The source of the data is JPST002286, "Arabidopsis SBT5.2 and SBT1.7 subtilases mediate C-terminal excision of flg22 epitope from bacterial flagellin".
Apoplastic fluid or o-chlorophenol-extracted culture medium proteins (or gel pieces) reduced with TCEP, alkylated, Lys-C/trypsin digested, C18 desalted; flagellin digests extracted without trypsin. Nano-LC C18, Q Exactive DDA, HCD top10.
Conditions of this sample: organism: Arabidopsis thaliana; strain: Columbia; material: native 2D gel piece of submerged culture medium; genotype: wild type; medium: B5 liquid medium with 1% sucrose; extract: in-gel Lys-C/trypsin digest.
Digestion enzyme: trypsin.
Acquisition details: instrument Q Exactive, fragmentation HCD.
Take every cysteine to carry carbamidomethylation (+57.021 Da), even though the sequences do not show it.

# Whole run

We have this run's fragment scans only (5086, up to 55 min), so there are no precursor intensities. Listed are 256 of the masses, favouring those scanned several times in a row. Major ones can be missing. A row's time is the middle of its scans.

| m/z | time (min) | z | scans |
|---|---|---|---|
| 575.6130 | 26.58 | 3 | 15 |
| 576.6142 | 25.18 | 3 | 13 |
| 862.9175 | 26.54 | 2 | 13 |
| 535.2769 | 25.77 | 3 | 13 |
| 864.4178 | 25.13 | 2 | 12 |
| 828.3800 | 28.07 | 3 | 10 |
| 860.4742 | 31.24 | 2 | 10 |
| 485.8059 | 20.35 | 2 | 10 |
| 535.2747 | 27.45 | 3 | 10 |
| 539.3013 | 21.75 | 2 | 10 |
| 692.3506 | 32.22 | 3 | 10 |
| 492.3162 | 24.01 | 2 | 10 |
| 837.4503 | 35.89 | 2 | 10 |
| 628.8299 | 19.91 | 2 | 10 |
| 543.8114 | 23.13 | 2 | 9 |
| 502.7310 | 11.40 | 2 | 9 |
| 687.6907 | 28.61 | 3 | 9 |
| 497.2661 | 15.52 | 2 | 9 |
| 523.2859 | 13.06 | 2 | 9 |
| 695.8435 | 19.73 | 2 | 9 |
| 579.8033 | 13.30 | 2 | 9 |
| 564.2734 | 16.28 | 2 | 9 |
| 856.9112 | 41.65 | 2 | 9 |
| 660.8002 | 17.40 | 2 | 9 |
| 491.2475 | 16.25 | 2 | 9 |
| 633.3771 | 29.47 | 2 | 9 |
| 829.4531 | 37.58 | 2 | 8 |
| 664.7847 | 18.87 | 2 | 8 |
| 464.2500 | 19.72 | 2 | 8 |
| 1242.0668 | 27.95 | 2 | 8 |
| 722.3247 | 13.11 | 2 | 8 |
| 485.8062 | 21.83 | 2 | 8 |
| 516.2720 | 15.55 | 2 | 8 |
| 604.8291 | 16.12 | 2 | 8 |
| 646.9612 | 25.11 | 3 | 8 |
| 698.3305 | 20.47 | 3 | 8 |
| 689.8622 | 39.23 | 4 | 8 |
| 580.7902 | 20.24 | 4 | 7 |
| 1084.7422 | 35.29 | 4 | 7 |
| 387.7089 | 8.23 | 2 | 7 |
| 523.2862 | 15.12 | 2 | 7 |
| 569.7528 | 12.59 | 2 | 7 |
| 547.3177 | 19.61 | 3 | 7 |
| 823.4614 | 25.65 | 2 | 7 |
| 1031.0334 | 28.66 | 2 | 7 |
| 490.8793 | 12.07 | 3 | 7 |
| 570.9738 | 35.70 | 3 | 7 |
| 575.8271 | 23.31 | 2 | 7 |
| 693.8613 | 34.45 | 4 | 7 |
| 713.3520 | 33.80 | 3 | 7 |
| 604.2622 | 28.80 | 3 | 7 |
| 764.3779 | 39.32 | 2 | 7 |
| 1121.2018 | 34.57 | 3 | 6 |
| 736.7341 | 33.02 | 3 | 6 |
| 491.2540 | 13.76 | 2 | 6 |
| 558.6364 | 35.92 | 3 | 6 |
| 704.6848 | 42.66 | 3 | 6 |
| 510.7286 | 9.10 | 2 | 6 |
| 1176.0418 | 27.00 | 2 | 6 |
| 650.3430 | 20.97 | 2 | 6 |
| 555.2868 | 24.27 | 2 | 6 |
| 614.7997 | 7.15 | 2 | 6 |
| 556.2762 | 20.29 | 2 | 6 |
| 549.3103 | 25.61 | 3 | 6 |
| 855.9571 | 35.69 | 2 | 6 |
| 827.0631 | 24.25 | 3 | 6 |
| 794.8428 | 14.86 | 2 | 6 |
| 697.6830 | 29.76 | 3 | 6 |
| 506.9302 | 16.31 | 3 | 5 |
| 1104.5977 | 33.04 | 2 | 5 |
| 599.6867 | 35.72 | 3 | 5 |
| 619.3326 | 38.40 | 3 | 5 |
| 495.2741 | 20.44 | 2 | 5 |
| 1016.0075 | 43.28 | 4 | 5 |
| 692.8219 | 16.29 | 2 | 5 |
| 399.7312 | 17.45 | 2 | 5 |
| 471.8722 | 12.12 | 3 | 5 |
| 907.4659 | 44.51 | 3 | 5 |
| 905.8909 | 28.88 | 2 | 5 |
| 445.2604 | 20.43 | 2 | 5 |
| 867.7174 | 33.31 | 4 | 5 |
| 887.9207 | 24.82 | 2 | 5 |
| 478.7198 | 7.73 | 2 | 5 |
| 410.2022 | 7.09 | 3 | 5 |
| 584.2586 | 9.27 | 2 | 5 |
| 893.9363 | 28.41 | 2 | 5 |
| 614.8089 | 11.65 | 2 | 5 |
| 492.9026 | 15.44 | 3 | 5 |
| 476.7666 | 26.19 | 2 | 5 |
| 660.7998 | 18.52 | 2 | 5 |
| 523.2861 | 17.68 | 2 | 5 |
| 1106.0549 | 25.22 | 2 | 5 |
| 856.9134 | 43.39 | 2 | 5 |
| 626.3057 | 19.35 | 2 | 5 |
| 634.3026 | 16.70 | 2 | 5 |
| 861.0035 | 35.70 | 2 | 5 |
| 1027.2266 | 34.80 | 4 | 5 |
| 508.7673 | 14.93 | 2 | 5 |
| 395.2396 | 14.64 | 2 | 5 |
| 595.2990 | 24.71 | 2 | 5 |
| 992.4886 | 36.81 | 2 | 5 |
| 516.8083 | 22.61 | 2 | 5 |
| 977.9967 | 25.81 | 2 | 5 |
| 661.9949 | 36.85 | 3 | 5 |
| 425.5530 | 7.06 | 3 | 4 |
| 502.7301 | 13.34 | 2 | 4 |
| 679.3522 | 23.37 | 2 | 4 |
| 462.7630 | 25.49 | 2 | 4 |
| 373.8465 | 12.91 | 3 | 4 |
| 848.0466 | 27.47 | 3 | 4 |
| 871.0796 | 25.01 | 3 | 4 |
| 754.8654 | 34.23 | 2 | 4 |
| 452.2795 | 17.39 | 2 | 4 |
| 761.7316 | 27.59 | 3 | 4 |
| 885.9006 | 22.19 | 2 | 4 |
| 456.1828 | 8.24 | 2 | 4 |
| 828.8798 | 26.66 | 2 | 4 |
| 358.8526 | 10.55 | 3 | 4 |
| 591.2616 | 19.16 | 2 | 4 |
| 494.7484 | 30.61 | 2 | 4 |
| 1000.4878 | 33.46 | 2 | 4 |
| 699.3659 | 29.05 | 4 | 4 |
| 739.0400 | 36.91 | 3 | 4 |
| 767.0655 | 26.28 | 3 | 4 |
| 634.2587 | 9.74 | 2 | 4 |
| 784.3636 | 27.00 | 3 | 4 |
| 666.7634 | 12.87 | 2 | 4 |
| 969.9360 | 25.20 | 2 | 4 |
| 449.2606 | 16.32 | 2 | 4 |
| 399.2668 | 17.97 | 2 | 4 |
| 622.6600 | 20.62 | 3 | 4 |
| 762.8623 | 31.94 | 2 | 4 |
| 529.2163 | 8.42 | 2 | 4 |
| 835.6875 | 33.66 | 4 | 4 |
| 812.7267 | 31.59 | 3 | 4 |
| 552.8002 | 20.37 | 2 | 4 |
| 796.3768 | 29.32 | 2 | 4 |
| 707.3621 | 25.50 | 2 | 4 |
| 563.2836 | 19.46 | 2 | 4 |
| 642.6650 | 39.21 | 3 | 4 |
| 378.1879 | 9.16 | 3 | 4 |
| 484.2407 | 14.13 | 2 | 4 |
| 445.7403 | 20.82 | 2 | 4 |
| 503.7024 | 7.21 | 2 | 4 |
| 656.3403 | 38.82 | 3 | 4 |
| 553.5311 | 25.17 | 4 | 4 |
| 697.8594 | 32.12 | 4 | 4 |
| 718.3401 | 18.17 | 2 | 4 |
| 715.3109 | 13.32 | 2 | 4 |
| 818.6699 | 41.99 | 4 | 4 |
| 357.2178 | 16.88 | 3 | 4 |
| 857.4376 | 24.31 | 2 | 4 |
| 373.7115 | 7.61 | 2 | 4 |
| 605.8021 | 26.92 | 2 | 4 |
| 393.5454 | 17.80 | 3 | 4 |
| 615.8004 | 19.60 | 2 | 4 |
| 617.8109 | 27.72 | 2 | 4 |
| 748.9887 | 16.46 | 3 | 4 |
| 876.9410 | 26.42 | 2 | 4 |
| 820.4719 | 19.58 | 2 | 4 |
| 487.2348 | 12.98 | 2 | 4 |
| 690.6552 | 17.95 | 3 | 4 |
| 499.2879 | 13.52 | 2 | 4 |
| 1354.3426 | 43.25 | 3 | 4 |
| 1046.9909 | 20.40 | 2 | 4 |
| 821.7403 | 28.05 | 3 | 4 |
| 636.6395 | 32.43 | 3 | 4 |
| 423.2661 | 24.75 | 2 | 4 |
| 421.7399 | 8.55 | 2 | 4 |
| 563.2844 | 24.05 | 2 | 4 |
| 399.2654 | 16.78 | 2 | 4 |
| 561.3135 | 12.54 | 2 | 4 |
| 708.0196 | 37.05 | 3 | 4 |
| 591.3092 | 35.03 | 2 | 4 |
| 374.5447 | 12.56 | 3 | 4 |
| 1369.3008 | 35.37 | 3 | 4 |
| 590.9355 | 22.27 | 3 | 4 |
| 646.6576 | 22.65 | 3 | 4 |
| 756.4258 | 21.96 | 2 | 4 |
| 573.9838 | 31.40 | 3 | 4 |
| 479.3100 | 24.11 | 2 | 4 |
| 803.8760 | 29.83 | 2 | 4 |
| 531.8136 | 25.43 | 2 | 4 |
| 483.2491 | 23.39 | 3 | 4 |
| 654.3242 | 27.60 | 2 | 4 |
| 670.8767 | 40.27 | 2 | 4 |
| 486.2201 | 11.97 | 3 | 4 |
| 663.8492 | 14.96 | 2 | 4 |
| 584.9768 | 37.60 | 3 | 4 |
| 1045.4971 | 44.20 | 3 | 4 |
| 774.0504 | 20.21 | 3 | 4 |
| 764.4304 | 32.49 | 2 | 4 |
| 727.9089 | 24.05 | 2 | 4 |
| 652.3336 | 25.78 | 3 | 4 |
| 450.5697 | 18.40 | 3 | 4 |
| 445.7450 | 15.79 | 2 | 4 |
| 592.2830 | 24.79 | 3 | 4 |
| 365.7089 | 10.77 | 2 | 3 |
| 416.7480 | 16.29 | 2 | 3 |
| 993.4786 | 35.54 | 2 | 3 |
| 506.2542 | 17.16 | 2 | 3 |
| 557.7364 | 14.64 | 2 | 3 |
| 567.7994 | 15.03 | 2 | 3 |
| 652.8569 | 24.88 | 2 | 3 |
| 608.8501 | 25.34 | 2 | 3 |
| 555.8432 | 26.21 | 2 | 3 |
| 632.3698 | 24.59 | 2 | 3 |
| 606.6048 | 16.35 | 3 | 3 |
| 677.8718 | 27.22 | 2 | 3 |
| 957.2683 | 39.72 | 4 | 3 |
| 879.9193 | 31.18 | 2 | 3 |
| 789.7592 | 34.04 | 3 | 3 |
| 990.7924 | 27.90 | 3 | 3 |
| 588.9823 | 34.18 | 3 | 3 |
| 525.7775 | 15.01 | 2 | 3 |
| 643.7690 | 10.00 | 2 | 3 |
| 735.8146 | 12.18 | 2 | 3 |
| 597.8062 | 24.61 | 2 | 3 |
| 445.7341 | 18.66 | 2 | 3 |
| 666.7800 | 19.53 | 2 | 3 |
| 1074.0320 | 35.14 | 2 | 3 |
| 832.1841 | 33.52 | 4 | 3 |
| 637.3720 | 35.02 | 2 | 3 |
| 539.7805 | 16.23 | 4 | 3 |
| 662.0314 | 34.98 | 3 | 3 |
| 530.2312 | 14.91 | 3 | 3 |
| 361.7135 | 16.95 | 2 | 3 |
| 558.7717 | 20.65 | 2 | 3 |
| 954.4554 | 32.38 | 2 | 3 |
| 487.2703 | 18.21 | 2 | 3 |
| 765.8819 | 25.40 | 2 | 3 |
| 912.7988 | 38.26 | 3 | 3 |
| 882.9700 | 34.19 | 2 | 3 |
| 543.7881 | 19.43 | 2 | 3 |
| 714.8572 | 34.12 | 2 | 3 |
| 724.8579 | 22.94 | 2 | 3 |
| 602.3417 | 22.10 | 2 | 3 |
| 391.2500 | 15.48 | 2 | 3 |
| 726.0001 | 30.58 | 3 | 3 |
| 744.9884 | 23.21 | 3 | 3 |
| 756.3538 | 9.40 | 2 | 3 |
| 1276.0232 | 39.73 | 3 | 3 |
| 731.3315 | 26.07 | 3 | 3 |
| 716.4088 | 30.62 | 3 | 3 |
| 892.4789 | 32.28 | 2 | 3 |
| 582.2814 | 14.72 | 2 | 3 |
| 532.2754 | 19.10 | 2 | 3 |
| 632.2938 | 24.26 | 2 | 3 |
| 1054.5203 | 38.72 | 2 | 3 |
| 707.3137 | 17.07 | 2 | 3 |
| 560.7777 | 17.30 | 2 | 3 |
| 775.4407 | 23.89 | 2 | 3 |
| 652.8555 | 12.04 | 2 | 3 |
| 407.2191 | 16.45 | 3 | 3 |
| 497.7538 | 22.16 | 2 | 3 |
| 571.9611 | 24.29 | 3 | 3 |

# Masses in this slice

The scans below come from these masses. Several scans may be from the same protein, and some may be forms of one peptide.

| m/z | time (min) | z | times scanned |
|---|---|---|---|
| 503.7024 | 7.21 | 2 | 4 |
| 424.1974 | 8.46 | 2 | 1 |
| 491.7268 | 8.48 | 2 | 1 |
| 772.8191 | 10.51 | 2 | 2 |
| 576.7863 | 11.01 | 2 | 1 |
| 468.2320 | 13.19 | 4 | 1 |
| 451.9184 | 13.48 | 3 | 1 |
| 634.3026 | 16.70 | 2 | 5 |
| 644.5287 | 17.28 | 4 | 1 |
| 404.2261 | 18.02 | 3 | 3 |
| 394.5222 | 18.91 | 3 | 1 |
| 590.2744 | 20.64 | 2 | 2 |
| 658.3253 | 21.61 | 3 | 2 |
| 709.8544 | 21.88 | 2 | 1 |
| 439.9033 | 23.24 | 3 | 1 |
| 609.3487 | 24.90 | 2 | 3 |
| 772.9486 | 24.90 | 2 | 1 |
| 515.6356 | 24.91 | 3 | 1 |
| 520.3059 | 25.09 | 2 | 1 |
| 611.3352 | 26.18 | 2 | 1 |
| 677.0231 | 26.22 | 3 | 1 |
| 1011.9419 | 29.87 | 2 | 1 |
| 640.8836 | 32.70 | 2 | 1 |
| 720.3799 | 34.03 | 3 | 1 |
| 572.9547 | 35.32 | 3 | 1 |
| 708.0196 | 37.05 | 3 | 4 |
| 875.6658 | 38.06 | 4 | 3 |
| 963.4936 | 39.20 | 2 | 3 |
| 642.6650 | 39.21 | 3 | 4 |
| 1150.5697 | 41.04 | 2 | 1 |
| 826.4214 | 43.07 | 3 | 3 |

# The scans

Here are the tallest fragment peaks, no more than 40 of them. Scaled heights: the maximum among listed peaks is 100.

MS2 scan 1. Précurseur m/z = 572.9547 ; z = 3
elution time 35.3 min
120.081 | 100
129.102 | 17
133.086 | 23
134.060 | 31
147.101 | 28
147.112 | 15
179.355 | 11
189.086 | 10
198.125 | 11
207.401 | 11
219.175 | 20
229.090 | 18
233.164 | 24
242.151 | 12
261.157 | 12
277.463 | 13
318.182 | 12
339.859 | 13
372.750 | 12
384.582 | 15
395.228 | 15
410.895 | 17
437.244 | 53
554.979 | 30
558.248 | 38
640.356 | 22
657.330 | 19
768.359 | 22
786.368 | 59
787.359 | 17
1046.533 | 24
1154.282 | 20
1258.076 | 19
Assignments: y1 at 147.112 | y3 at 395.228 | y5 at 657.330 | y6 at 786.368 | y8 at 1046.533 | b5 at 558.248 | y1-H2O at 129.102 | y6-H2O at 768.359 | a2 at 189.086 | Imm-F at 120.081
Match: SENNLIFIEFDTFK
Confidence: fairly high
Close rivals: none close

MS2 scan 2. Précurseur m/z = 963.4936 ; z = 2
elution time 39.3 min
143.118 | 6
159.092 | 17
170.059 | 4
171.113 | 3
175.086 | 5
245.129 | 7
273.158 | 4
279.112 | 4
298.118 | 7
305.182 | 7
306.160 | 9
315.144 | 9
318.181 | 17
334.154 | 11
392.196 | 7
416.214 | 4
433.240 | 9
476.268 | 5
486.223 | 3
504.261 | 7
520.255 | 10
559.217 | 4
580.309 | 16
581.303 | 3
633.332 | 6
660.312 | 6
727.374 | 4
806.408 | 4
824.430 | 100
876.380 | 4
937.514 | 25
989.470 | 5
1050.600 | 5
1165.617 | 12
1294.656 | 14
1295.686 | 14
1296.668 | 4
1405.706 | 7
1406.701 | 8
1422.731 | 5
Assignments: y3 at 305.182 | y4 at 433.240 | y5 at 580.309 | y6 at 727.374 | y7 at 824.430 | y8 at 937.514 | y9 at 1050.600 | y10 at 1165.617 | y11 at 1294.656 | y12 at 1422.731 | b2 at 171.113 | b3 at 318.181 | b4 at 504.261 | b7 at 876.380 | b8 at 989.470 | y4-NH3 at 416.214 | y12-NH3 at 1405.706 | a2 at 143.118 | a4 at 476.268 | internal PF at 245.129 | internal FW-CO at 306.160 | internal WQ at 315.144 | internal FW at 334.154 | internal PFF at 392.196 | internal PFFQ at 520.255 | internal WQED at 559.217 | Imm-W at 159.092 | y12-NH3 13C at 1406.701
Match: GIFWQEDIIPFFQSAK
Confidence: high
Close rivals: none close

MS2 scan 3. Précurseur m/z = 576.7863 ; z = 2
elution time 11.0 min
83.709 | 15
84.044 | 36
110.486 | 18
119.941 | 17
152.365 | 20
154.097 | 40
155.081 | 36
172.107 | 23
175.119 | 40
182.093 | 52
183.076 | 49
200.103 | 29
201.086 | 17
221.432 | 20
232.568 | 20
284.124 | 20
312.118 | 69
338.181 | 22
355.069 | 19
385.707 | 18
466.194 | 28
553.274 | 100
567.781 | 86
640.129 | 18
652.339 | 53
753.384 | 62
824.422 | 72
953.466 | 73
Assignments: y1 at 175.119 | y2 at 338.181 | y4 at 553.274 | y5 at 652.339 | y6 at 753.384 | y7 at 824.422 | y8 at 953.466 | b2 at 200.103 | b2-H2O at 182.093 | b2-NH3 at 183.076 | b3-NH3 at 312.118 | a2 at 172.107 | parent-H2O++ at 567.781 | internal AE at 201.086 | Imm-E-H2O at 84.044
Match: QAEATVNTYR
Confidence: high
Close rivals: none close

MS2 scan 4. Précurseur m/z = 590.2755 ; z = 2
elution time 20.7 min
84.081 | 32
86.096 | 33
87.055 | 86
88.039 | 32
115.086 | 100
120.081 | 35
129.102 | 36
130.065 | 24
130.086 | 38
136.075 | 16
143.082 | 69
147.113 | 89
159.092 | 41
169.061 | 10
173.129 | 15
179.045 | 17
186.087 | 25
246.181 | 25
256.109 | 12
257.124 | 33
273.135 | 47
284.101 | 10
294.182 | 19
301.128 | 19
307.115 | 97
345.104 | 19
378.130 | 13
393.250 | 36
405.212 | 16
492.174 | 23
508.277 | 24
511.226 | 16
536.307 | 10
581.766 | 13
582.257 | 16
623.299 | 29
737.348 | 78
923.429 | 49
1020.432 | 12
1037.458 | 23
Assignments: y1 at 147.113 | y2 at 246.181 | y3 at 393.250 | y4 at 508.277 | y5 at 623.299 | y6 at 737.348 | y7 at 923.429 | y8 at 1037.458 | b2 at 143.082 | b3 at 257.124 | y1-H2O at 129.102 | y1-NH3 at 130.086 | y8-NH3 at 1020.432 | a2 at 115.086 | parent-NH3++ at 581.766 | internal AN at 186.087 | internal NW-CO at 273.135 | internal NW at 301.128 | internal NDD at 345.104 | internal DDF at 378.130 | internal NDDF at 492.174 | Imm-K-NH3 at 84.081 | Imm-N at 87.055 | Imm-D at 88.039 | Imm-F at 120.081 | Imm-W at 159.092
Match: AANWNDDFVK
Confidence: high
Close rivals: none close

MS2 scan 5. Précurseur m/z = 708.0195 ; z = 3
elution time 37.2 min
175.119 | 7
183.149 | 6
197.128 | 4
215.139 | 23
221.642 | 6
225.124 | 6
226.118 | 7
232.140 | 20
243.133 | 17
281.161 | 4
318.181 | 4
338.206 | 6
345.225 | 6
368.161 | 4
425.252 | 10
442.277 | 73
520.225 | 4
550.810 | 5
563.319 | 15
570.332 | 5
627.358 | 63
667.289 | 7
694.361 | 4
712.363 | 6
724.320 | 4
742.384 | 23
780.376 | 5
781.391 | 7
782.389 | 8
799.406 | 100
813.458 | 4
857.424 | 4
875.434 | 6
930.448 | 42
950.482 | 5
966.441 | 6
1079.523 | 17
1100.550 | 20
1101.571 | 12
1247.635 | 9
Assignments: y1 at 175.119 | y2 at 232.140 | y3 at 345.225 | y4 at 442.277 | y4++ at 221.642 | y5 at 570.332 | y6 at 627.358 | y7 at 742.384 | y8 at 799.406 | y9 at 930.448 | y11 at 1100.550 | b2 at 243.133 | b7 at 712.363 | b8 at 875.434 | b10 at 1079.523 | y4-NH3 at 425.252 | y8-H2O at 781.391 | b2-H2O at 225.124 | b3-H2O at 338.206 | b6-H2O at 563.319 | b7-H2O at 694.361 | b8-H2O at 857.424 | a2 at 215.139 | internal QP at 226.118 | internal FGL at 318.181 | internal YFG at 368.161 | internal PAMYFG at 667.289
Match: ELIGPAMYFGLMGDGQPIGR
Confidence: high
Close rivals: none close

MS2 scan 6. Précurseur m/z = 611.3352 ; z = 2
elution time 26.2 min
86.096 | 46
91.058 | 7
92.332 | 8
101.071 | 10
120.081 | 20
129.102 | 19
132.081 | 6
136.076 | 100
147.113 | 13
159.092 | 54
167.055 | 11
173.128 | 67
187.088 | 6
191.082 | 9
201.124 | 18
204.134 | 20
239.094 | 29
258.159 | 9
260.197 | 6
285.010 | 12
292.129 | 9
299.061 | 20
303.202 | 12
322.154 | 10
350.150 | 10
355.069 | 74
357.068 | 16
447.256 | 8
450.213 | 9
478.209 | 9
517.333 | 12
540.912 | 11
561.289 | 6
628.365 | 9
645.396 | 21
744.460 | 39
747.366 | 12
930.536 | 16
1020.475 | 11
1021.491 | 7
Assignments: y1 at 147.113 | y2 at 204.134 | y3 at 303.202 | y5 at 517.333 | y6 at 645.396 | y7 at 744.460 | y8 at 930.536 | b3 at 292.129 | b4 at 478.209 | y1-H2O at 129.102 | y6-NH3 at 628.365 | a2 at 101.071 | a4 at 450.213 | internal YW-CO at 322.154 | internal YW at 350.150 | Imm-L/I at 86.096 | Imm-Y at 136.076 | Imm-W at 159.092
Match: AGYWVQTLVGK
Confidence: high
Close rivals: none close

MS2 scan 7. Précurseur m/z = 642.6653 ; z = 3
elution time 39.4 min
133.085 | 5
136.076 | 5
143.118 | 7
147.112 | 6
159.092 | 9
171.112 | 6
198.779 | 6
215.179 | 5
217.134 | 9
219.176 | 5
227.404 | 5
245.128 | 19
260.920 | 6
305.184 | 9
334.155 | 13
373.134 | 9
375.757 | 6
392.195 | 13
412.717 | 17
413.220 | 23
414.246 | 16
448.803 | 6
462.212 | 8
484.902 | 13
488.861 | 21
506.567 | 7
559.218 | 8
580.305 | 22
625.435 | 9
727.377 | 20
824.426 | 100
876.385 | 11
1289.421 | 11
The same neutral mass as scan 2, at another charge and at about the same time. The peaks in common include scan 2's b2, b7, y3, y5, y6 and y7.
Assignments: y1 at 147.112 | y3 at 305.184 | y5 at 580.305 | y6 at 727.377 | y7 at 824.426 | y7++ at 412.717 | b2 at 171.112 | b7 at 876.385 | a2 at 143.118 | internal PF-CO at 217.134 | internal PF at 245.128 | internal FW at 334.155 | internal QED at 373.134 | internal PFF at 392.195 | internal FWQ at 462.212 | Imm-W at 159.092
Match: GIFWQEDIIPFFQSAK
Confidence: fairly high
Close rivals: none close

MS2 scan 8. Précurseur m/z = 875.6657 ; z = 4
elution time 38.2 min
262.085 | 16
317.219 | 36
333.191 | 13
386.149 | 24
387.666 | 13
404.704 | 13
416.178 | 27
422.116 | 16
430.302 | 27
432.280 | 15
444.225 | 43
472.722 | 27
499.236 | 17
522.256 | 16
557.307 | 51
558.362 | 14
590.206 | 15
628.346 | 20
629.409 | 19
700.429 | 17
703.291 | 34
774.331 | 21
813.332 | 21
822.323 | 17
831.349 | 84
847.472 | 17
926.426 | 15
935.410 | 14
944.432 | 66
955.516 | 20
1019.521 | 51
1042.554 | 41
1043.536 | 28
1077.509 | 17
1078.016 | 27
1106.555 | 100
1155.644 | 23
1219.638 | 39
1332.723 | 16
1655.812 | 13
Assignments: y3 at 317.219 | y4 at 430.302 | y5 at 558.362 | y7 at 700.429 | y8 at 847.472 | y10 at 1019.521 | y11 at 1106.555 | y12 at 1219.638 | y13 at 1332.723 | y15 at 1655.812 | b2 at 262.085 | b3 at 422.116 | b5 at 590.206 | b6 at 703.291 | b7 at 774.331 | b8 at 831.349 | b9 at 944.432 | y10-CH4SO at 955.516 | y11-CH4SO at 1042.554 | y12-CH4SO at 1155.644 | b8-H2O at 813.332 | b9-H2O at 926.426 | internal PQC at 386.149 | internal PQCL at 499.236 | internal PQCLCY at 822.323
Match: TCCPALAGLVESSPQCLCYLLSGDM[+15.9949]AAQLGIK
Confidence: high
Close rivals: none close

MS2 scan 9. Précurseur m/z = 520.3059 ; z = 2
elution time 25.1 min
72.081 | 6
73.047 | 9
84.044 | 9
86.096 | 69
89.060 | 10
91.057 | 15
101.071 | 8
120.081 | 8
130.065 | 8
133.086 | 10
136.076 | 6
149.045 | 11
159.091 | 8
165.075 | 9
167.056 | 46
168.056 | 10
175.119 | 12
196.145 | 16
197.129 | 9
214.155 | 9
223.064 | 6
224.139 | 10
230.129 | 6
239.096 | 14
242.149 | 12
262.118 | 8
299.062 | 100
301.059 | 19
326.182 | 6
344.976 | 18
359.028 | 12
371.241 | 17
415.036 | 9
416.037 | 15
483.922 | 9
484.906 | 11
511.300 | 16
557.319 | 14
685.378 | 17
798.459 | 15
Assignments: y1 at 175.119 | y3 at 371.241 | y4 at 557.319 | y5 at 685.378 | y6 at 798.459 | b2 at 242.149 | b2-H2O at 224.139 | a1 at 101.071 | a2 at 214.155 | parent-H2O++ at 511.300 | Imm-V at 72.081 | Imm-Q-NH3 at 84.044 | Imm-L/I at 86.096 | Imm-W at 159.091
Match: QLIQWPVR
Confidence: high
Close rivals: none close

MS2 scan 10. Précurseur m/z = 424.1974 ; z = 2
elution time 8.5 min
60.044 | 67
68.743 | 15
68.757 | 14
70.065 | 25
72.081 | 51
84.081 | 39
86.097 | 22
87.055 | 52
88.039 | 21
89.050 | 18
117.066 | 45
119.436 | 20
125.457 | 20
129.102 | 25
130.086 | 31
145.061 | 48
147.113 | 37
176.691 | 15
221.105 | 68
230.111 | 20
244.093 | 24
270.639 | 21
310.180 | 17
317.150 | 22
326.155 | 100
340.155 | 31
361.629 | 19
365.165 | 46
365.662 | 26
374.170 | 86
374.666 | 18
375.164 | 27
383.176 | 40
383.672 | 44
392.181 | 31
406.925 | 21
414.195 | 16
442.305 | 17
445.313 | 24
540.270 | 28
Assignments: none
Match: none found

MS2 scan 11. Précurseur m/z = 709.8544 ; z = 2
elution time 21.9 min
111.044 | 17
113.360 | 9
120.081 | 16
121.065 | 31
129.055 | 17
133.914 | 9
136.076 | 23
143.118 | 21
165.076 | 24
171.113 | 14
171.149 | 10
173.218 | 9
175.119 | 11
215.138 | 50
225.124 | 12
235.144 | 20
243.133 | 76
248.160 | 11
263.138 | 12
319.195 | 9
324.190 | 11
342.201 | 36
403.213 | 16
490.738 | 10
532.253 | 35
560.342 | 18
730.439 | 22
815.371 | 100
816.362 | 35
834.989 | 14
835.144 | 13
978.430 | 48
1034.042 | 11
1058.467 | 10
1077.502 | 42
Assignments: y1 at 175.119 | y3 at 403.213 | y4 at 532.253 | y7 at 815.371 | y8 at 978.430 | y9 at 1077.502 | b2 at 243.133 | b3 at 342.201 | b2-H2O at 225.124 | b3-H2O at 324.190 | a2 at 215.138 | internal VY-CO at 235.144 | internal VY at 263.138 | Imm-Y at 136.076
Match: ELVVYPADEPMR
Confidence: high
Close rivals: none close

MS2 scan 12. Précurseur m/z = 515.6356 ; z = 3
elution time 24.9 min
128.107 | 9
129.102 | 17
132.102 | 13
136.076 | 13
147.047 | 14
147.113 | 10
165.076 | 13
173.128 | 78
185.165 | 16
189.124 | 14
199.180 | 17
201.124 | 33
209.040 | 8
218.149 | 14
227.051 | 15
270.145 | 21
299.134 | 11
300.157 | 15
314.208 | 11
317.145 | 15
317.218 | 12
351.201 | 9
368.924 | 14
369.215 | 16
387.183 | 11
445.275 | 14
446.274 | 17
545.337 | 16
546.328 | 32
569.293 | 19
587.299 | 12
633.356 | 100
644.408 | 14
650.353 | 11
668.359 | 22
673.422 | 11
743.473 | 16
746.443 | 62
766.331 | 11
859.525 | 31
Assignments: y1 at 147.113 | y2 at 218.149 | y3 at 317.218 | y5 at 445.275 | y6 at 546.328 | y7 at 633.356 | y8 at 746.443 | y9 at 859.525 | b2 at 201.124 | b3 at 314.208 | b6 at 587.299 | y1-H2O at 129.102 | b6-H2O at 569.293 | b7-H2O at 668.359 | a2 at 173.128 | internal LAD at 300.157 | internal STGA at 317.145
Match: TVLADSVIISTGAVAK
Confidence: high
Close rivals: none close

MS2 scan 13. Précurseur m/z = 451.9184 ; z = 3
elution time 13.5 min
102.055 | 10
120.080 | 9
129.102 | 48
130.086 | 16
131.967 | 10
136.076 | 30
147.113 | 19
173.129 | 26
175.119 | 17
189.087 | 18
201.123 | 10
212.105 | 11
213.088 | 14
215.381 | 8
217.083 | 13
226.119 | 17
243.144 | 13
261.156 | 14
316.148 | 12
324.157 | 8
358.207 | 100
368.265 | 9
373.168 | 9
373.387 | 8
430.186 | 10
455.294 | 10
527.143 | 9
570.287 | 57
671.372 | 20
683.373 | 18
Assignments: y1 at 147.113 | y2 at 261.156 | y3 at 358.207 | y5 at 570.287 | y6 at 683.373 | b2 at 201.123 | b6 at 671.372 | y1-H2O at 129.102 | y1-NH3 at 130.086 | y2-H2O at 243.144 | a2 at 173.129 | internal SE-CO at 189.087 | internal PN at 212.105 | internal PD at 213.088 | internal SE at 217.083 | internal SEV at 316.148 | internal VNKI at 455.294 | Imm-E at 102.055
Match: ISEVNKIPDPNK
Confidence: high
Close rivals: none close

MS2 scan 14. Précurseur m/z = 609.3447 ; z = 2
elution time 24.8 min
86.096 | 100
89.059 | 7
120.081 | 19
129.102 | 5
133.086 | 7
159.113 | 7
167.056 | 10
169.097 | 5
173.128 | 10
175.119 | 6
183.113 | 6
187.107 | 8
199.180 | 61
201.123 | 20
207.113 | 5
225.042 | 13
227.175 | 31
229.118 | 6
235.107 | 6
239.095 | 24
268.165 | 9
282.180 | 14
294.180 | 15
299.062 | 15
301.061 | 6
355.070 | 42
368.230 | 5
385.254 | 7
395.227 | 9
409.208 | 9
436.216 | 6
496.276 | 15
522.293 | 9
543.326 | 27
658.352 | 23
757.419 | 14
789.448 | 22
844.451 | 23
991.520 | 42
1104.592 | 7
Assignments: y1 at 175.119 | y3 at 385.254 | y5 at 543.326 | y6 at 658.352 | y7 at 757.419 | y8 at 844.451 | y9 at 991.520 | b2 at 227.175 | y3-NH3 at 368.230 | a2 at 199.180 | internal SV-CO at 159.113 | internal SV-H2O at 169.097 | internal SV at 187.107 | internal FS-CO at 207.113 | internal FS at 235.107 | Imm-L/I at 86.096 | Imm-F at 120.081
Match: IIFSVDGTPIR
Confidence: fairly high
Close rivals: none close

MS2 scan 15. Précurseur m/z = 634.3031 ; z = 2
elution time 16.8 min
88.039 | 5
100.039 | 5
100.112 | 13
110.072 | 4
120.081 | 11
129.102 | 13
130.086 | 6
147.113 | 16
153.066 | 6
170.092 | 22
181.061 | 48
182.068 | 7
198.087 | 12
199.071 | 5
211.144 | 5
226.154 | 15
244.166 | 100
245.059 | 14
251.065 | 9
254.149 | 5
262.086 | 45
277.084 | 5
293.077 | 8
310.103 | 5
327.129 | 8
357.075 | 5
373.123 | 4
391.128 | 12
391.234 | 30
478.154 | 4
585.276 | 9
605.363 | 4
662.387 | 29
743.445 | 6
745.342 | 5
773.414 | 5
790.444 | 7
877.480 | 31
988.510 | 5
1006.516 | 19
Assignments: y1 at 147.113 | y2 at 244.166 | y3 at 391.234 | y5 at 605.363 | y6 at 662.387 | y7 at 790.444 | y8 at 877.480 | y9 at 1006.516 | b2 at 262.086 | b3 at 391.128 | y1-H2O at 129.102 | y1-NH3 at 130.086 | y2-H2O at 226.154 | y7-NH3 at 773.414 | y9-H2O at 988.510 | b2-CH4SO at 198.087 | b2-NH3 at 245.059 | b3-CH4SO at 327.129 | internal M[+15.9949]E at 277.084 | Imm-F at 120.081
Match: NM[+15.9949]ESQGTLFPK
Confidence: high
Close rivals: none close

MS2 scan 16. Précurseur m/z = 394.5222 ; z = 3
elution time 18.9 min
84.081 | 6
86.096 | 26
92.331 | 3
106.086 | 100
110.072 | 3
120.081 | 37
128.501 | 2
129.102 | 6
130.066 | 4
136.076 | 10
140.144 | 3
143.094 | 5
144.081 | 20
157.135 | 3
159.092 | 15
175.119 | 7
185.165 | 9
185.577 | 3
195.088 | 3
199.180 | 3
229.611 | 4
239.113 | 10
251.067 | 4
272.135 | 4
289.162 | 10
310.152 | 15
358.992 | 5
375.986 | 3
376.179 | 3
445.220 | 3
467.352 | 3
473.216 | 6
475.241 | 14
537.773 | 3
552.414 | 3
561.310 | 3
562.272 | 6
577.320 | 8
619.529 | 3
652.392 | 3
Assignments: y1 at 175.119 | y2 at 289.162 | y3 at 475.241 | y4 at 562.272 | b2 at 239.113 | b3 at 310.152 | b4 at 473.216 | y2-NH3 at 272.135 | y3-NH3++ at 229.611 | a4 at 445.220 | Imm-H at 110.072 | Imm-F at 120.081 | Imm-Y at 136.076 | Imm-W at 159.092
Match: THAYFSWNR
Confidence: high
Close rivals: none close

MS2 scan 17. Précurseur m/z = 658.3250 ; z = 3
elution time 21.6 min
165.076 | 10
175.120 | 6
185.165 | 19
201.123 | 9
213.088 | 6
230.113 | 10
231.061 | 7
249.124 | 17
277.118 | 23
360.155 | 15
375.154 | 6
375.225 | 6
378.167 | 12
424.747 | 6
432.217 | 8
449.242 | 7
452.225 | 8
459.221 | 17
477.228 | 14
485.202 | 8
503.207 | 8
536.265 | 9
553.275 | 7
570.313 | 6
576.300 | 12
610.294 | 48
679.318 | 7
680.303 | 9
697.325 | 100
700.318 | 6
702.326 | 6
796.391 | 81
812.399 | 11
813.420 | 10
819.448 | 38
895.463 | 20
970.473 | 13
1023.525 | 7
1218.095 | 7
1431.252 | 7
Assignments: y1 at 175.120 | y3 at 452.225 | y4 at 553.275 | y5 at 610.294 | y6 at 697.325 | y7 at 796.391 | y8 at 895.463 | y9 at 1023.525 | b2 at 277.118 | b3 at 378.167 | b4 at 477.228 | b5 at 576.300 | y6-H2O at 679.318 | y6-NH3 at 680.303 | b3-H2O at 360.155 | b4-H2O at 459.221 | a2 at 249.124 | a4 at 449.242 | internal TV at 201.123 | internal TQ at 230.113 | internal SGET at 375.154
Match: FETVVSGETQVVSGTNYR
Confidence: high
Close rivals: none close

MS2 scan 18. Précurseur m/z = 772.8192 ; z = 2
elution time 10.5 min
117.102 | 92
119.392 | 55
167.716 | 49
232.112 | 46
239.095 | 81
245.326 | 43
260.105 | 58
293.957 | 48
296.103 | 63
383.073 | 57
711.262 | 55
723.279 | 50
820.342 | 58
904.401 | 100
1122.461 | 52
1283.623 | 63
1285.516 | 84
Assignments: y9 at 1122.461 | y10 at 1285.516 | y11++ at 723.279 | b2 at 260.105 | a2 at 232.112
Match: VCYADCDRPTCK
Confidence: fairly high
Close rivals: none close

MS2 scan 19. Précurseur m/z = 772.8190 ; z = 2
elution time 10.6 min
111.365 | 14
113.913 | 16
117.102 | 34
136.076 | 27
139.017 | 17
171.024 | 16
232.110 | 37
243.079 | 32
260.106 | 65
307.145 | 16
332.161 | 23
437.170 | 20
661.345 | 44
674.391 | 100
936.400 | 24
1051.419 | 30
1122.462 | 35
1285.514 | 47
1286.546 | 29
The same precursor as scan 18 and at about the same time. The peaks in common include that scan's b2, y9 and y10.
Assignments: y2 at 307.145 | y5 at 661.345 | y7 at 936.400 | y8 at 1051.419 | y9 at 1122.462 | y10 at 1285.514 | b2 at 260.106 | a2 at 232.110 | Imm-Y at 136.076
Match: VCYADCDRPTCK
Confidence: high
Close rivals: none close

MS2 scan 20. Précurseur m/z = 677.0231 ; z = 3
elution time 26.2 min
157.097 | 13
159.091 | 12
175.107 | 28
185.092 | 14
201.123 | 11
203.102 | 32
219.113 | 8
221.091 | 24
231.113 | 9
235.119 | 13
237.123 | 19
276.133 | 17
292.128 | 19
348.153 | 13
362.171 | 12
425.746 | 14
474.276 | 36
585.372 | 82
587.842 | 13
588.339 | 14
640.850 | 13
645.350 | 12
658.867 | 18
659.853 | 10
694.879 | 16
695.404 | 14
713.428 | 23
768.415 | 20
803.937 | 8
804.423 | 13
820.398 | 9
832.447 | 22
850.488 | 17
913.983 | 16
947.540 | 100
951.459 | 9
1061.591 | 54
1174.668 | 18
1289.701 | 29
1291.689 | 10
Assignments: y5 at 585.372 | y6 at 713.428 | y7 at 850.488 | y7++ at 425.746 | y8 at 947.540 | y8++ at 474.276 | y9 at 1061.591 | y10 at 1174.668 | y10++ at 587.842 | y11 at 1289.701 | y11++ at 645.350 | y12++ at 694.879 | y13++ at 768.415 | y14++ at 803.937 | y15++ at 832.447 | y16++ at 913.983 | b2 at 203.102 | b2-H2O at 185.092 | b3-H2O at 348.153 | a2 at 175.107 | internal LS at 201.123 | internal AF at 219.113 | internal YG at 221.091 | internal PH at 235.119 | internal GAF at 276.133 | internal YGA at 292.128 | internal FVD at 362.171 | y10++ 13C at 588.339
Match: TTYGAFVDINPHQPLSLR
Confidence: high
Close rivals: none close

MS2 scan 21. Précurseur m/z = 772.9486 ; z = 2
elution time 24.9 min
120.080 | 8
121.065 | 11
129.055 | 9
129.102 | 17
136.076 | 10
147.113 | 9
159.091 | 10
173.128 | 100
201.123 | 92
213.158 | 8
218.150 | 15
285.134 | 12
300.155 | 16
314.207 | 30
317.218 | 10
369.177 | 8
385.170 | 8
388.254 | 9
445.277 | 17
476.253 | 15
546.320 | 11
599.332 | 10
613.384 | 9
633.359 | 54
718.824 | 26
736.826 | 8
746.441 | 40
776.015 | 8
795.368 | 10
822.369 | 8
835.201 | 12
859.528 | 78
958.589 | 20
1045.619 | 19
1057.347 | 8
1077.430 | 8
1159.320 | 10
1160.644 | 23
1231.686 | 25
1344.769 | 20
Same neutral mass as scan 12, in a different charge state and at about the same time. Shared peaks include scan 12's y1, y2, y3, y5, y6, y7, y8 and y9.
Assignments: y1 at 147.113 | y2 at 218.150 | y3 at 317.218 | y4 at 388.254 | y5 at 445.277 | y6 at 546.320 | y7 at 633.359 | y8 at 746.441 | y9 at 859.528 | y10 at 958.589 | y11 at 1045.619 | y12 at 1160.644 | y13 at 1231.686 | y14 at 1344.769 | b2 at 201.123 | b3 at 314.207 | y1-H2O at 129.102 | a2 at 173.128 | internal VL at 213.158 | internal LAD at 300.155
Match: TVLADSVIISTGAVAK
Confidence: high
Close rivals: none close

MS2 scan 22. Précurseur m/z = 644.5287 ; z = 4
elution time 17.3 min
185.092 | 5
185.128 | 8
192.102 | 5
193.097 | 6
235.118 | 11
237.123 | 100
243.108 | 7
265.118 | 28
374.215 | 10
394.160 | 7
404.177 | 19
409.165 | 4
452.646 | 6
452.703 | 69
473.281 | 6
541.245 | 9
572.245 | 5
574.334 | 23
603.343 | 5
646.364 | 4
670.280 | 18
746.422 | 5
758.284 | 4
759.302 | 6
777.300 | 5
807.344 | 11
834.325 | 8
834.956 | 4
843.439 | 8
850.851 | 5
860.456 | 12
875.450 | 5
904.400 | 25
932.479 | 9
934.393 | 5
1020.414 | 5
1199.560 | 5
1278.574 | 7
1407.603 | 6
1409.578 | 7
Assignments: none
Match: unidentified

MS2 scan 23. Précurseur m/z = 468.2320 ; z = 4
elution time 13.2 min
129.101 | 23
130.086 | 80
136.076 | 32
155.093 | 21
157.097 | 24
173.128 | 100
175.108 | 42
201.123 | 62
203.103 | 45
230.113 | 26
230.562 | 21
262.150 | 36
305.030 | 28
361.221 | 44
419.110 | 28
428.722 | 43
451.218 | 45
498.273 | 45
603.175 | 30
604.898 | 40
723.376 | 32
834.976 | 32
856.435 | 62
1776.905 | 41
Assignments: y2 at 262.150 | y3 at 361.221 | y4 at 498.273 | y8 at 856.435 | y8++ at 428.722 | b2 at 203.103 | a2 at 175.108
Match: TTVTQMHQSPGFGHVSR
Confidence: fairly high
Close rivals: none close

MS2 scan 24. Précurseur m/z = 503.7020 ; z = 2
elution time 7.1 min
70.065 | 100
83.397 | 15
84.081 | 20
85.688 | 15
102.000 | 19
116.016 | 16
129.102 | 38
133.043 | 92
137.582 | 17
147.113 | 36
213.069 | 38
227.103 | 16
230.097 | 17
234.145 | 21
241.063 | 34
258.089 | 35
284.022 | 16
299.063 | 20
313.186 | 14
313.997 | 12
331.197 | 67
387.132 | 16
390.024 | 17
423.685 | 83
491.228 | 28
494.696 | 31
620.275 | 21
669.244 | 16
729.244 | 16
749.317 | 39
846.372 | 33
Assignments: y1 at 147.113 | y2 at 234.145 | y3 at 331.197 | y4 at 491.228 | y5 at 620.275 | y6 at 749.317 | y7 at 846.372 | y7++ at 423.685 | b2 at 258.089 | b3 at 387.132 | y1-H2O at 129.102 | y3-H2O at 313.186 | a1 at 133.043 | a2 at 230.097 | parent-H2O++ at 494.696 | internal PE at 227.103 | Imm-P at 70.065 | Imm-K-NH3 at 84.081
Match: CPEECPSK
Confidence: high
Close rivals: none close

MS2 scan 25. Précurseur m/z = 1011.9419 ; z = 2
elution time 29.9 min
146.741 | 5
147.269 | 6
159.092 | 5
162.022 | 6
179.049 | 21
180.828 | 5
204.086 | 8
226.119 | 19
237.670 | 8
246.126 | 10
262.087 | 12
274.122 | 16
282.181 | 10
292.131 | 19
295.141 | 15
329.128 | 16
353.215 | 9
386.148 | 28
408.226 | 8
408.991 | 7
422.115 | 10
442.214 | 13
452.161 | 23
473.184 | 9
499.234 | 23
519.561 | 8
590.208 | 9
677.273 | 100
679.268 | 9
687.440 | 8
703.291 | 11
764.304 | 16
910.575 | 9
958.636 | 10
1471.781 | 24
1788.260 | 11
Compared with scan 8, the neutral mass is about 1476.76 Da lighter. Recurring here: that scan's b2, b3, b5 and b6. Shifted by that mass: that scan's y15 to 179.049 (y1 here).
Assignments: y1 at 179.049 | y2 at 292.131 | y3 at 452.161 | y5 at 677.273 | y6 at 764.304 | b2 at 262.087 | b3 at 422.115 | b5 at 590.208 | b6 at 703.291 | y2-H2O at 274.122 | internal PQ at 226.119 | internal PAL at 282.181 | internal CPA at 329.128 | internal PQC at 386.148 | internal CPAL at 442.214 | internal SPQC at 473.184 | internal PQCL at 499.234
Match: TCCPALAGLVESSPQCLC
Confidence: high
Close rivals: none close

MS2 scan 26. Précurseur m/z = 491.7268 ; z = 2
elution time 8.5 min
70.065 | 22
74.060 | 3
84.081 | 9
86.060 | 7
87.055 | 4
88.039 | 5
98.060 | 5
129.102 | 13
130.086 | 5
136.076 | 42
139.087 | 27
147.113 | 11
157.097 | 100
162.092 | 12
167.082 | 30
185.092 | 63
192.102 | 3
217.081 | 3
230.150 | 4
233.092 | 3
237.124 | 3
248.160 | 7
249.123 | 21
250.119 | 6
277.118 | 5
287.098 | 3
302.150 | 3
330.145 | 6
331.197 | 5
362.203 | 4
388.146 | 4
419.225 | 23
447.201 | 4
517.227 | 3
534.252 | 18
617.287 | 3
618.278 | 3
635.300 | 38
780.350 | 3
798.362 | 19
Assignments: y1 at 147.113 | y4 at 419.225 | y5 at 534.252 | y6 at 635.300 | y7 at 798.362 | b2 at 185.092 | y1-H2O at 129.102 | y1-NH3 at 130.086 | y5-NH3 at 517.227 | y6-H2O at 617.287 | y6-NH3 at 618.278 | y7-H2O at 780.350 | b2-H2O at 167.082 | b3-H2O at 330.145 | a2 at 157.097 | internal TD at 217.081 | internal DSAN at 388.146 | Imm-P at 70.065 | Imm-T at 74.060 | Imm-K-NH3 at 84.081 | Imm-N at 87.055 | Imm-D at 88.039 | Imm-Y at 136.076
Match: SPYTDSANK
Confidence: medium
Close rivals: SPTYDSANK [very low]
Two adjacent residues could be the other way round.

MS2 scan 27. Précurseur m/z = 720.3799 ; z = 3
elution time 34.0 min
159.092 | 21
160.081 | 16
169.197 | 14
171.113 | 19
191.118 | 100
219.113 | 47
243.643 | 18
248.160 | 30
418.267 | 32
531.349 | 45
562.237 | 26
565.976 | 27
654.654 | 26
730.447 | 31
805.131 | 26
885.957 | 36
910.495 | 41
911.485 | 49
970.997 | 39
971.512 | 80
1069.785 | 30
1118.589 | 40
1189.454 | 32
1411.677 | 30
Assignments: y2 at 248.160 | y4 at 418.267 | y5 at 531.349 | y8 at 910.495 | y15++ at 885.957 | y17++ at 970.997 | b2 at 219.113 | b10 at 1118.589 | a2 at 191.118 | internal GL at 171.113
Match: AFGLFRPDLTMTYDIGLTK
Confidence: fairly high
Close rivals: none close

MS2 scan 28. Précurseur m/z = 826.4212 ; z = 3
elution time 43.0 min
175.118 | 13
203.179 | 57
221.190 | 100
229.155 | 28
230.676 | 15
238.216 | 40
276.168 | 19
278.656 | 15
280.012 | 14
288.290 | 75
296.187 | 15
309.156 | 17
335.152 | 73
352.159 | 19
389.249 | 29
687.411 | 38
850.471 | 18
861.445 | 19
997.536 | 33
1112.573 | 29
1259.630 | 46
Assignments: y1 at 175.118 | y2 at 276.168 | y3 at 389.249 | y6 at 687.411 | y7 at 850.471 | y8 at 997.536 | y9 at 1112.573 | y10 at 1259.630
Match: TAPASAPFQFTVFDFYNAILTR
Confidence: fairly high
Close rivals: none close

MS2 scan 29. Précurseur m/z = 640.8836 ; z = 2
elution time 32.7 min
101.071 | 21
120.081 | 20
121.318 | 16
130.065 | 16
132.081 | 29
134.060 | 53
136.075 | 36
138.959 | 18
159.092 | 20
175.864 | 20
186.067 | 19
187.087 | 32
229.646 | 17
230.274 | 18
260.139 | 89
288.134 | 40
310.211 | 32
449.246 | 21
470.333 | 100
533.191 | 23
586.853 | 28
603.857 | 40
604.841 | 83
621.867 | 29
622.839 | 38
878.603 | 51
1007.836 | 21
Assignments: y4 at 470.333 | y8 at 878.603 | b2 at 288.134 | a2 at 260.139 | internal PVI at 310.211 | Imm-W at 159.092
Match: TWDPVIVPLLK
Confidence: fairly high
Close rivals: none close

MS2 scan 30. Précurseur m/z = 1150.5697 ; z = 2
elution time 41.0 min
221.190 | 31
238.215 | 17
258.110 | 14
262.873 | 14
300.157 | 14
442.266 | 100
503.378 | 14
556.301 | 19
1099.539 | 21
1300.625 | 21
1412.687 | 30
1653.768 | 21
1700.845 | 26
Assignments: y4 at 442.266 | y5 at 556.301 | y9 at 1099.539 | y12 at 1412.687 | b3 at 300.157 | internal ADA at 258.110
Match: LADAMVTWIEAWDELNPPTK
Confidence: fairly high
Close rivals: none close

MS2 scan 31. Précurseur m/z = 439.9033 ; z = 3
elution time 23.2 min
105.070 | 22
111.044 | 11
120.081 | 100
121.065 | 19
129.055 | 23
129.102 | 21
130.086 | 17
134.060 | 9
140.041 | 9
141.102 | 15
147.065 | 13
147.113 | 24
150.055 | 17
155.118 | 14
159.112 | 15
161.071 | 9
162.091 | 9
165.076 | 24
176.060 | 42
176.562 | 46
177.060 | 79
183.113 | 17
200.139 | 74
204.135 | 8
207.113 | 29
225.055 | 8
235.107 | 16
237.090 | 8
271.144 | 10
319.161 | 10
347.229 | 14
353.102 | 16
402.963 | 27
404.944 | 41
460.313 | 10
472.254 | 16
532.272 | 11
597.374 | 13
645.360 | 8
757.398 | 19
Assignments: y1 at 147.113 | y3 at 347.229 | y4 at 460.313 | y5 at 597.374 | y6 at 757.398 | y8++ at 472.254 | y1-H2O at 129.102 | y1-NH3 at 130.086 | a2 at 200.139 | Imm-F at 120.081
Match: NIFSVCHISLK
Confidence: high
Close rivals: none close

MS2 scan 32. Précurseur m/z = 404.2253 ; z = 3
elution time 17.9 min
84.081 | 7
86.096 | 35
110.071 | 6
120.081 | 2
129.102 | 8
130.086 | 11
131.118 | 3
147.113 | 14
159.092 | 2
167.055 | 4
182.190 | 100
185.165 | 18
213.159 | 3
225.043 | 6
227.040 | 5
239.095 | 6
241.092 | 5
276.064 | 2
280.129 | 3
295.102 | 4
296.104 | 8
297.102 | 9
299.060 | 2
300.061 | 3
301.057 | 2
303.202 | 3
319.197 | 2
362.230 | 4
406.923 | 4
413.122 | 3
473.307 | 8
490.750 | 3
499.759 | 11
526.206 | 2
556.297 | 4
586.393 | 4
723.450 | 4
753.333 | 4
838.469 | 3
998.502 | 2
Assignments: y1 at 147.113 | y3 at 303.202 | y5 at 473.307 | y6 at 586.393 | y7 at 723.450 | y7++ at 362.230 | y8 at 838.469 | y9 at 998.502 | y9++ at 499.759 | y10++ at 556.297 | b2 at 213.159 | y1-H2O at 129.102 | y1-NH3 at 130.086 | y9-H2O++ at 490.750 | a2 at 185.165 | internal CD at 276.064 | internal CDH at 413.122 | internal ICDH at 526.206 | Imm-K-NH3 at 84.081 | Imm-L/I at 86.096 | Imm-H at 110.071
Match: VICDHLGLGVK
Confidence: high
Close rivals: none close

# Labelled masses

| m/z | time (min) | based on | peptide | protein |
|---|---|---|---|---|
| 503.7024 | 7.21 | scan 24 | CPEECPSK | MDK4.20 |
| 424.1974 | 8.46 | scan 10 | unknown | - |
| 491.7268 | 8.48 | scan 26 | SPYTDSANK (uncertain) | - |
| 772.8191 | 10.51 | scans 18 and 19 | VCYADCDRPTCK | MDK4.20 |
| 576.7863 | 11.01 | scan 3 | QAEATVNTYR | PAP12 |
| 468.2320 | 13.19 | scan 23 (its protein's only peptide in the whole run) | TTVTQMHQSPGFGHVSR | At1g49730 (rests on one peptide) |
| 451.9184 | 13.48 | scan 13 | ISEVNKIPDPNK | LYM2 |
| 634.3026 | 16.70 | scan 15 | NM[+15.9949]ESQGTLFPK | XTH23 |
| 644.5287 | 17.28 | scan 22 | unknown | - |
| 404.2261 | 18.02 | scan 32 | VICDHLGLGVK | RGP1 |
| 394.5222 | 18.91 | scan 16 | THAYFSWNR | PAP12 |
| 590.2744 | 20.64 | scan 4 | AANWNDDFVK | GLL23 |
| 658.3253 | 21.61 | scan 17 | FETVVSGETQVVSGTNYR | CYS5 |
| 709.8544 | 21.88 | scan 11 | ELVVYPADEPMR | GLL23 |
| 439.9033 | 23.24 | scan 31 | NIFSVCHISLK | At1g61900 |
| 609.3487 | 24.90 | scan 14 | IIFSVDGTPIR | XTH23 |
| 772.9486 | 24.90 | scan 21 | TVLADSVIISTGAVAK | NTR2 |
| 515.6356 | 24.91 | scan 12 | TVLADSVIISTGAVAK | NTR2 |
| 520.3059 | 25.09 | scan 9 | QLIQWPVR | CWINV1 |
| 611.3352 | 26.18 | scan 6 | AGYWVQTLVGK | LEC |
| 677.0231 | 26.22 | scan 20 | TTYGAFVDINPHQPLSLR | CWINV1 |
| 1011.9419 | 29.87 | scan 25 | TCCPALAGLVESSPQCLC | LTPG2 |
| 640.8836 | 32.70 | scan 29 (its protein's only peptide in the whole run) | TWDPVIVPLLK | At2g01630 (rests on one peptide) |
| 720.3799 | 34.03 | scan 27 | AFGLFRPDLTMTYDIGLTK | glucan endo-1,3-beta-D-glucosidase (A0A654G7V6) |
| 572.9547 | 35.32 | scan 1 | SENNLIFIEFDTFK | LEC |
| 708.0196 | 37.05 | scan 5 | ELIGPAMYFGLMGDGQPIGR | RGP1 (or a close relative) |
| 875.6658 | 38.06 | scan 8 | TCCPALAGLVESSPQCLCYLLSGDM[+15.9949]AAQLGIK | LTPG2 |
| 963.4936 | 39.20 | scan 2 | GIFWQEDIIPFFQSAK | RGP1 |
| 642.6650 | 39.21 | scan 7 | GIFWQEDIIPFFQSAK | RGP1 |
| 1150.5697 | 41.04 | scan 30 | LADAMVTWIEAWDELNPPTK | RGP1 |
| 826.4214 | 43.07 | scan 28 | TAPASAPFQFTVFDFYNAILTR | GLL23 |

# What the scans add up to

- Scans 1 and 6: 2 peptides of Lectin-like protein LEC (LEC, Q9LJR2, Arabidopsis thaliana). These scans cover residues 136-149 and 176-186 of its 271 residues.
- Scans 2, 5, 7, 30 and 32: 4 peptides of UDP-arabinopyranose mutase 1 (RGP1, Q9SRT9, Arabidopsis thaliana). These scans cover residues 224-243, 255-265, 289-304 and 337-356 of its 357 residues. 1 of the peptides could also come from a close relative.
- Scans 3 and 16: 2 peptides of Fe(3+)-Zn(2+) purple acid phosphatase 12 (PAP12, Q38924, Arabidopsis thaliana). These scans cover residues 102-111 and 431-439 of its 469 residues.
- Scans 4, 11 and 28: 3 peptides of Inactive GDSL esterase/lipase-like protein 23 (GLL23, Q8W4H8, Arabidopsis thaliana). These scans cover residues 141-150, 254-275 and 353-364 of its 386 residues.
- Scans 8 and 25: 2 peptides of Non-specific lipid transfer protein GPI-anchored 2 (LTPG2, Q9LZH5, Arabidopsis thaliana). These scans cover residues 66-97 of its 193 residues.
- Scans 9 and 20: 2 peptides of Beta-fructofuranosidase, insoluble isoenzyme CWINV1 (CWINV1, Q43866, Arabidopsis thaliana). These scans cover residues 373-380 and 506-523 of its 584 residues.
- Scans 14 and 15: 2 peptides of Probable xyloglucan endotransglucosylase/hydrolase protein 23 (XTH23, Q38910, Arabidopsis thaliana). These scans cover residues 154-164 and 168-178 of its 286 residues.
- Scans 18, 19 and 24: 2 peptides of At5g54370 (MDK4.20, Q9FG54, Arabidopsis thaliana). These scans cover residues 43-50 and 59-70 of its 337 residues.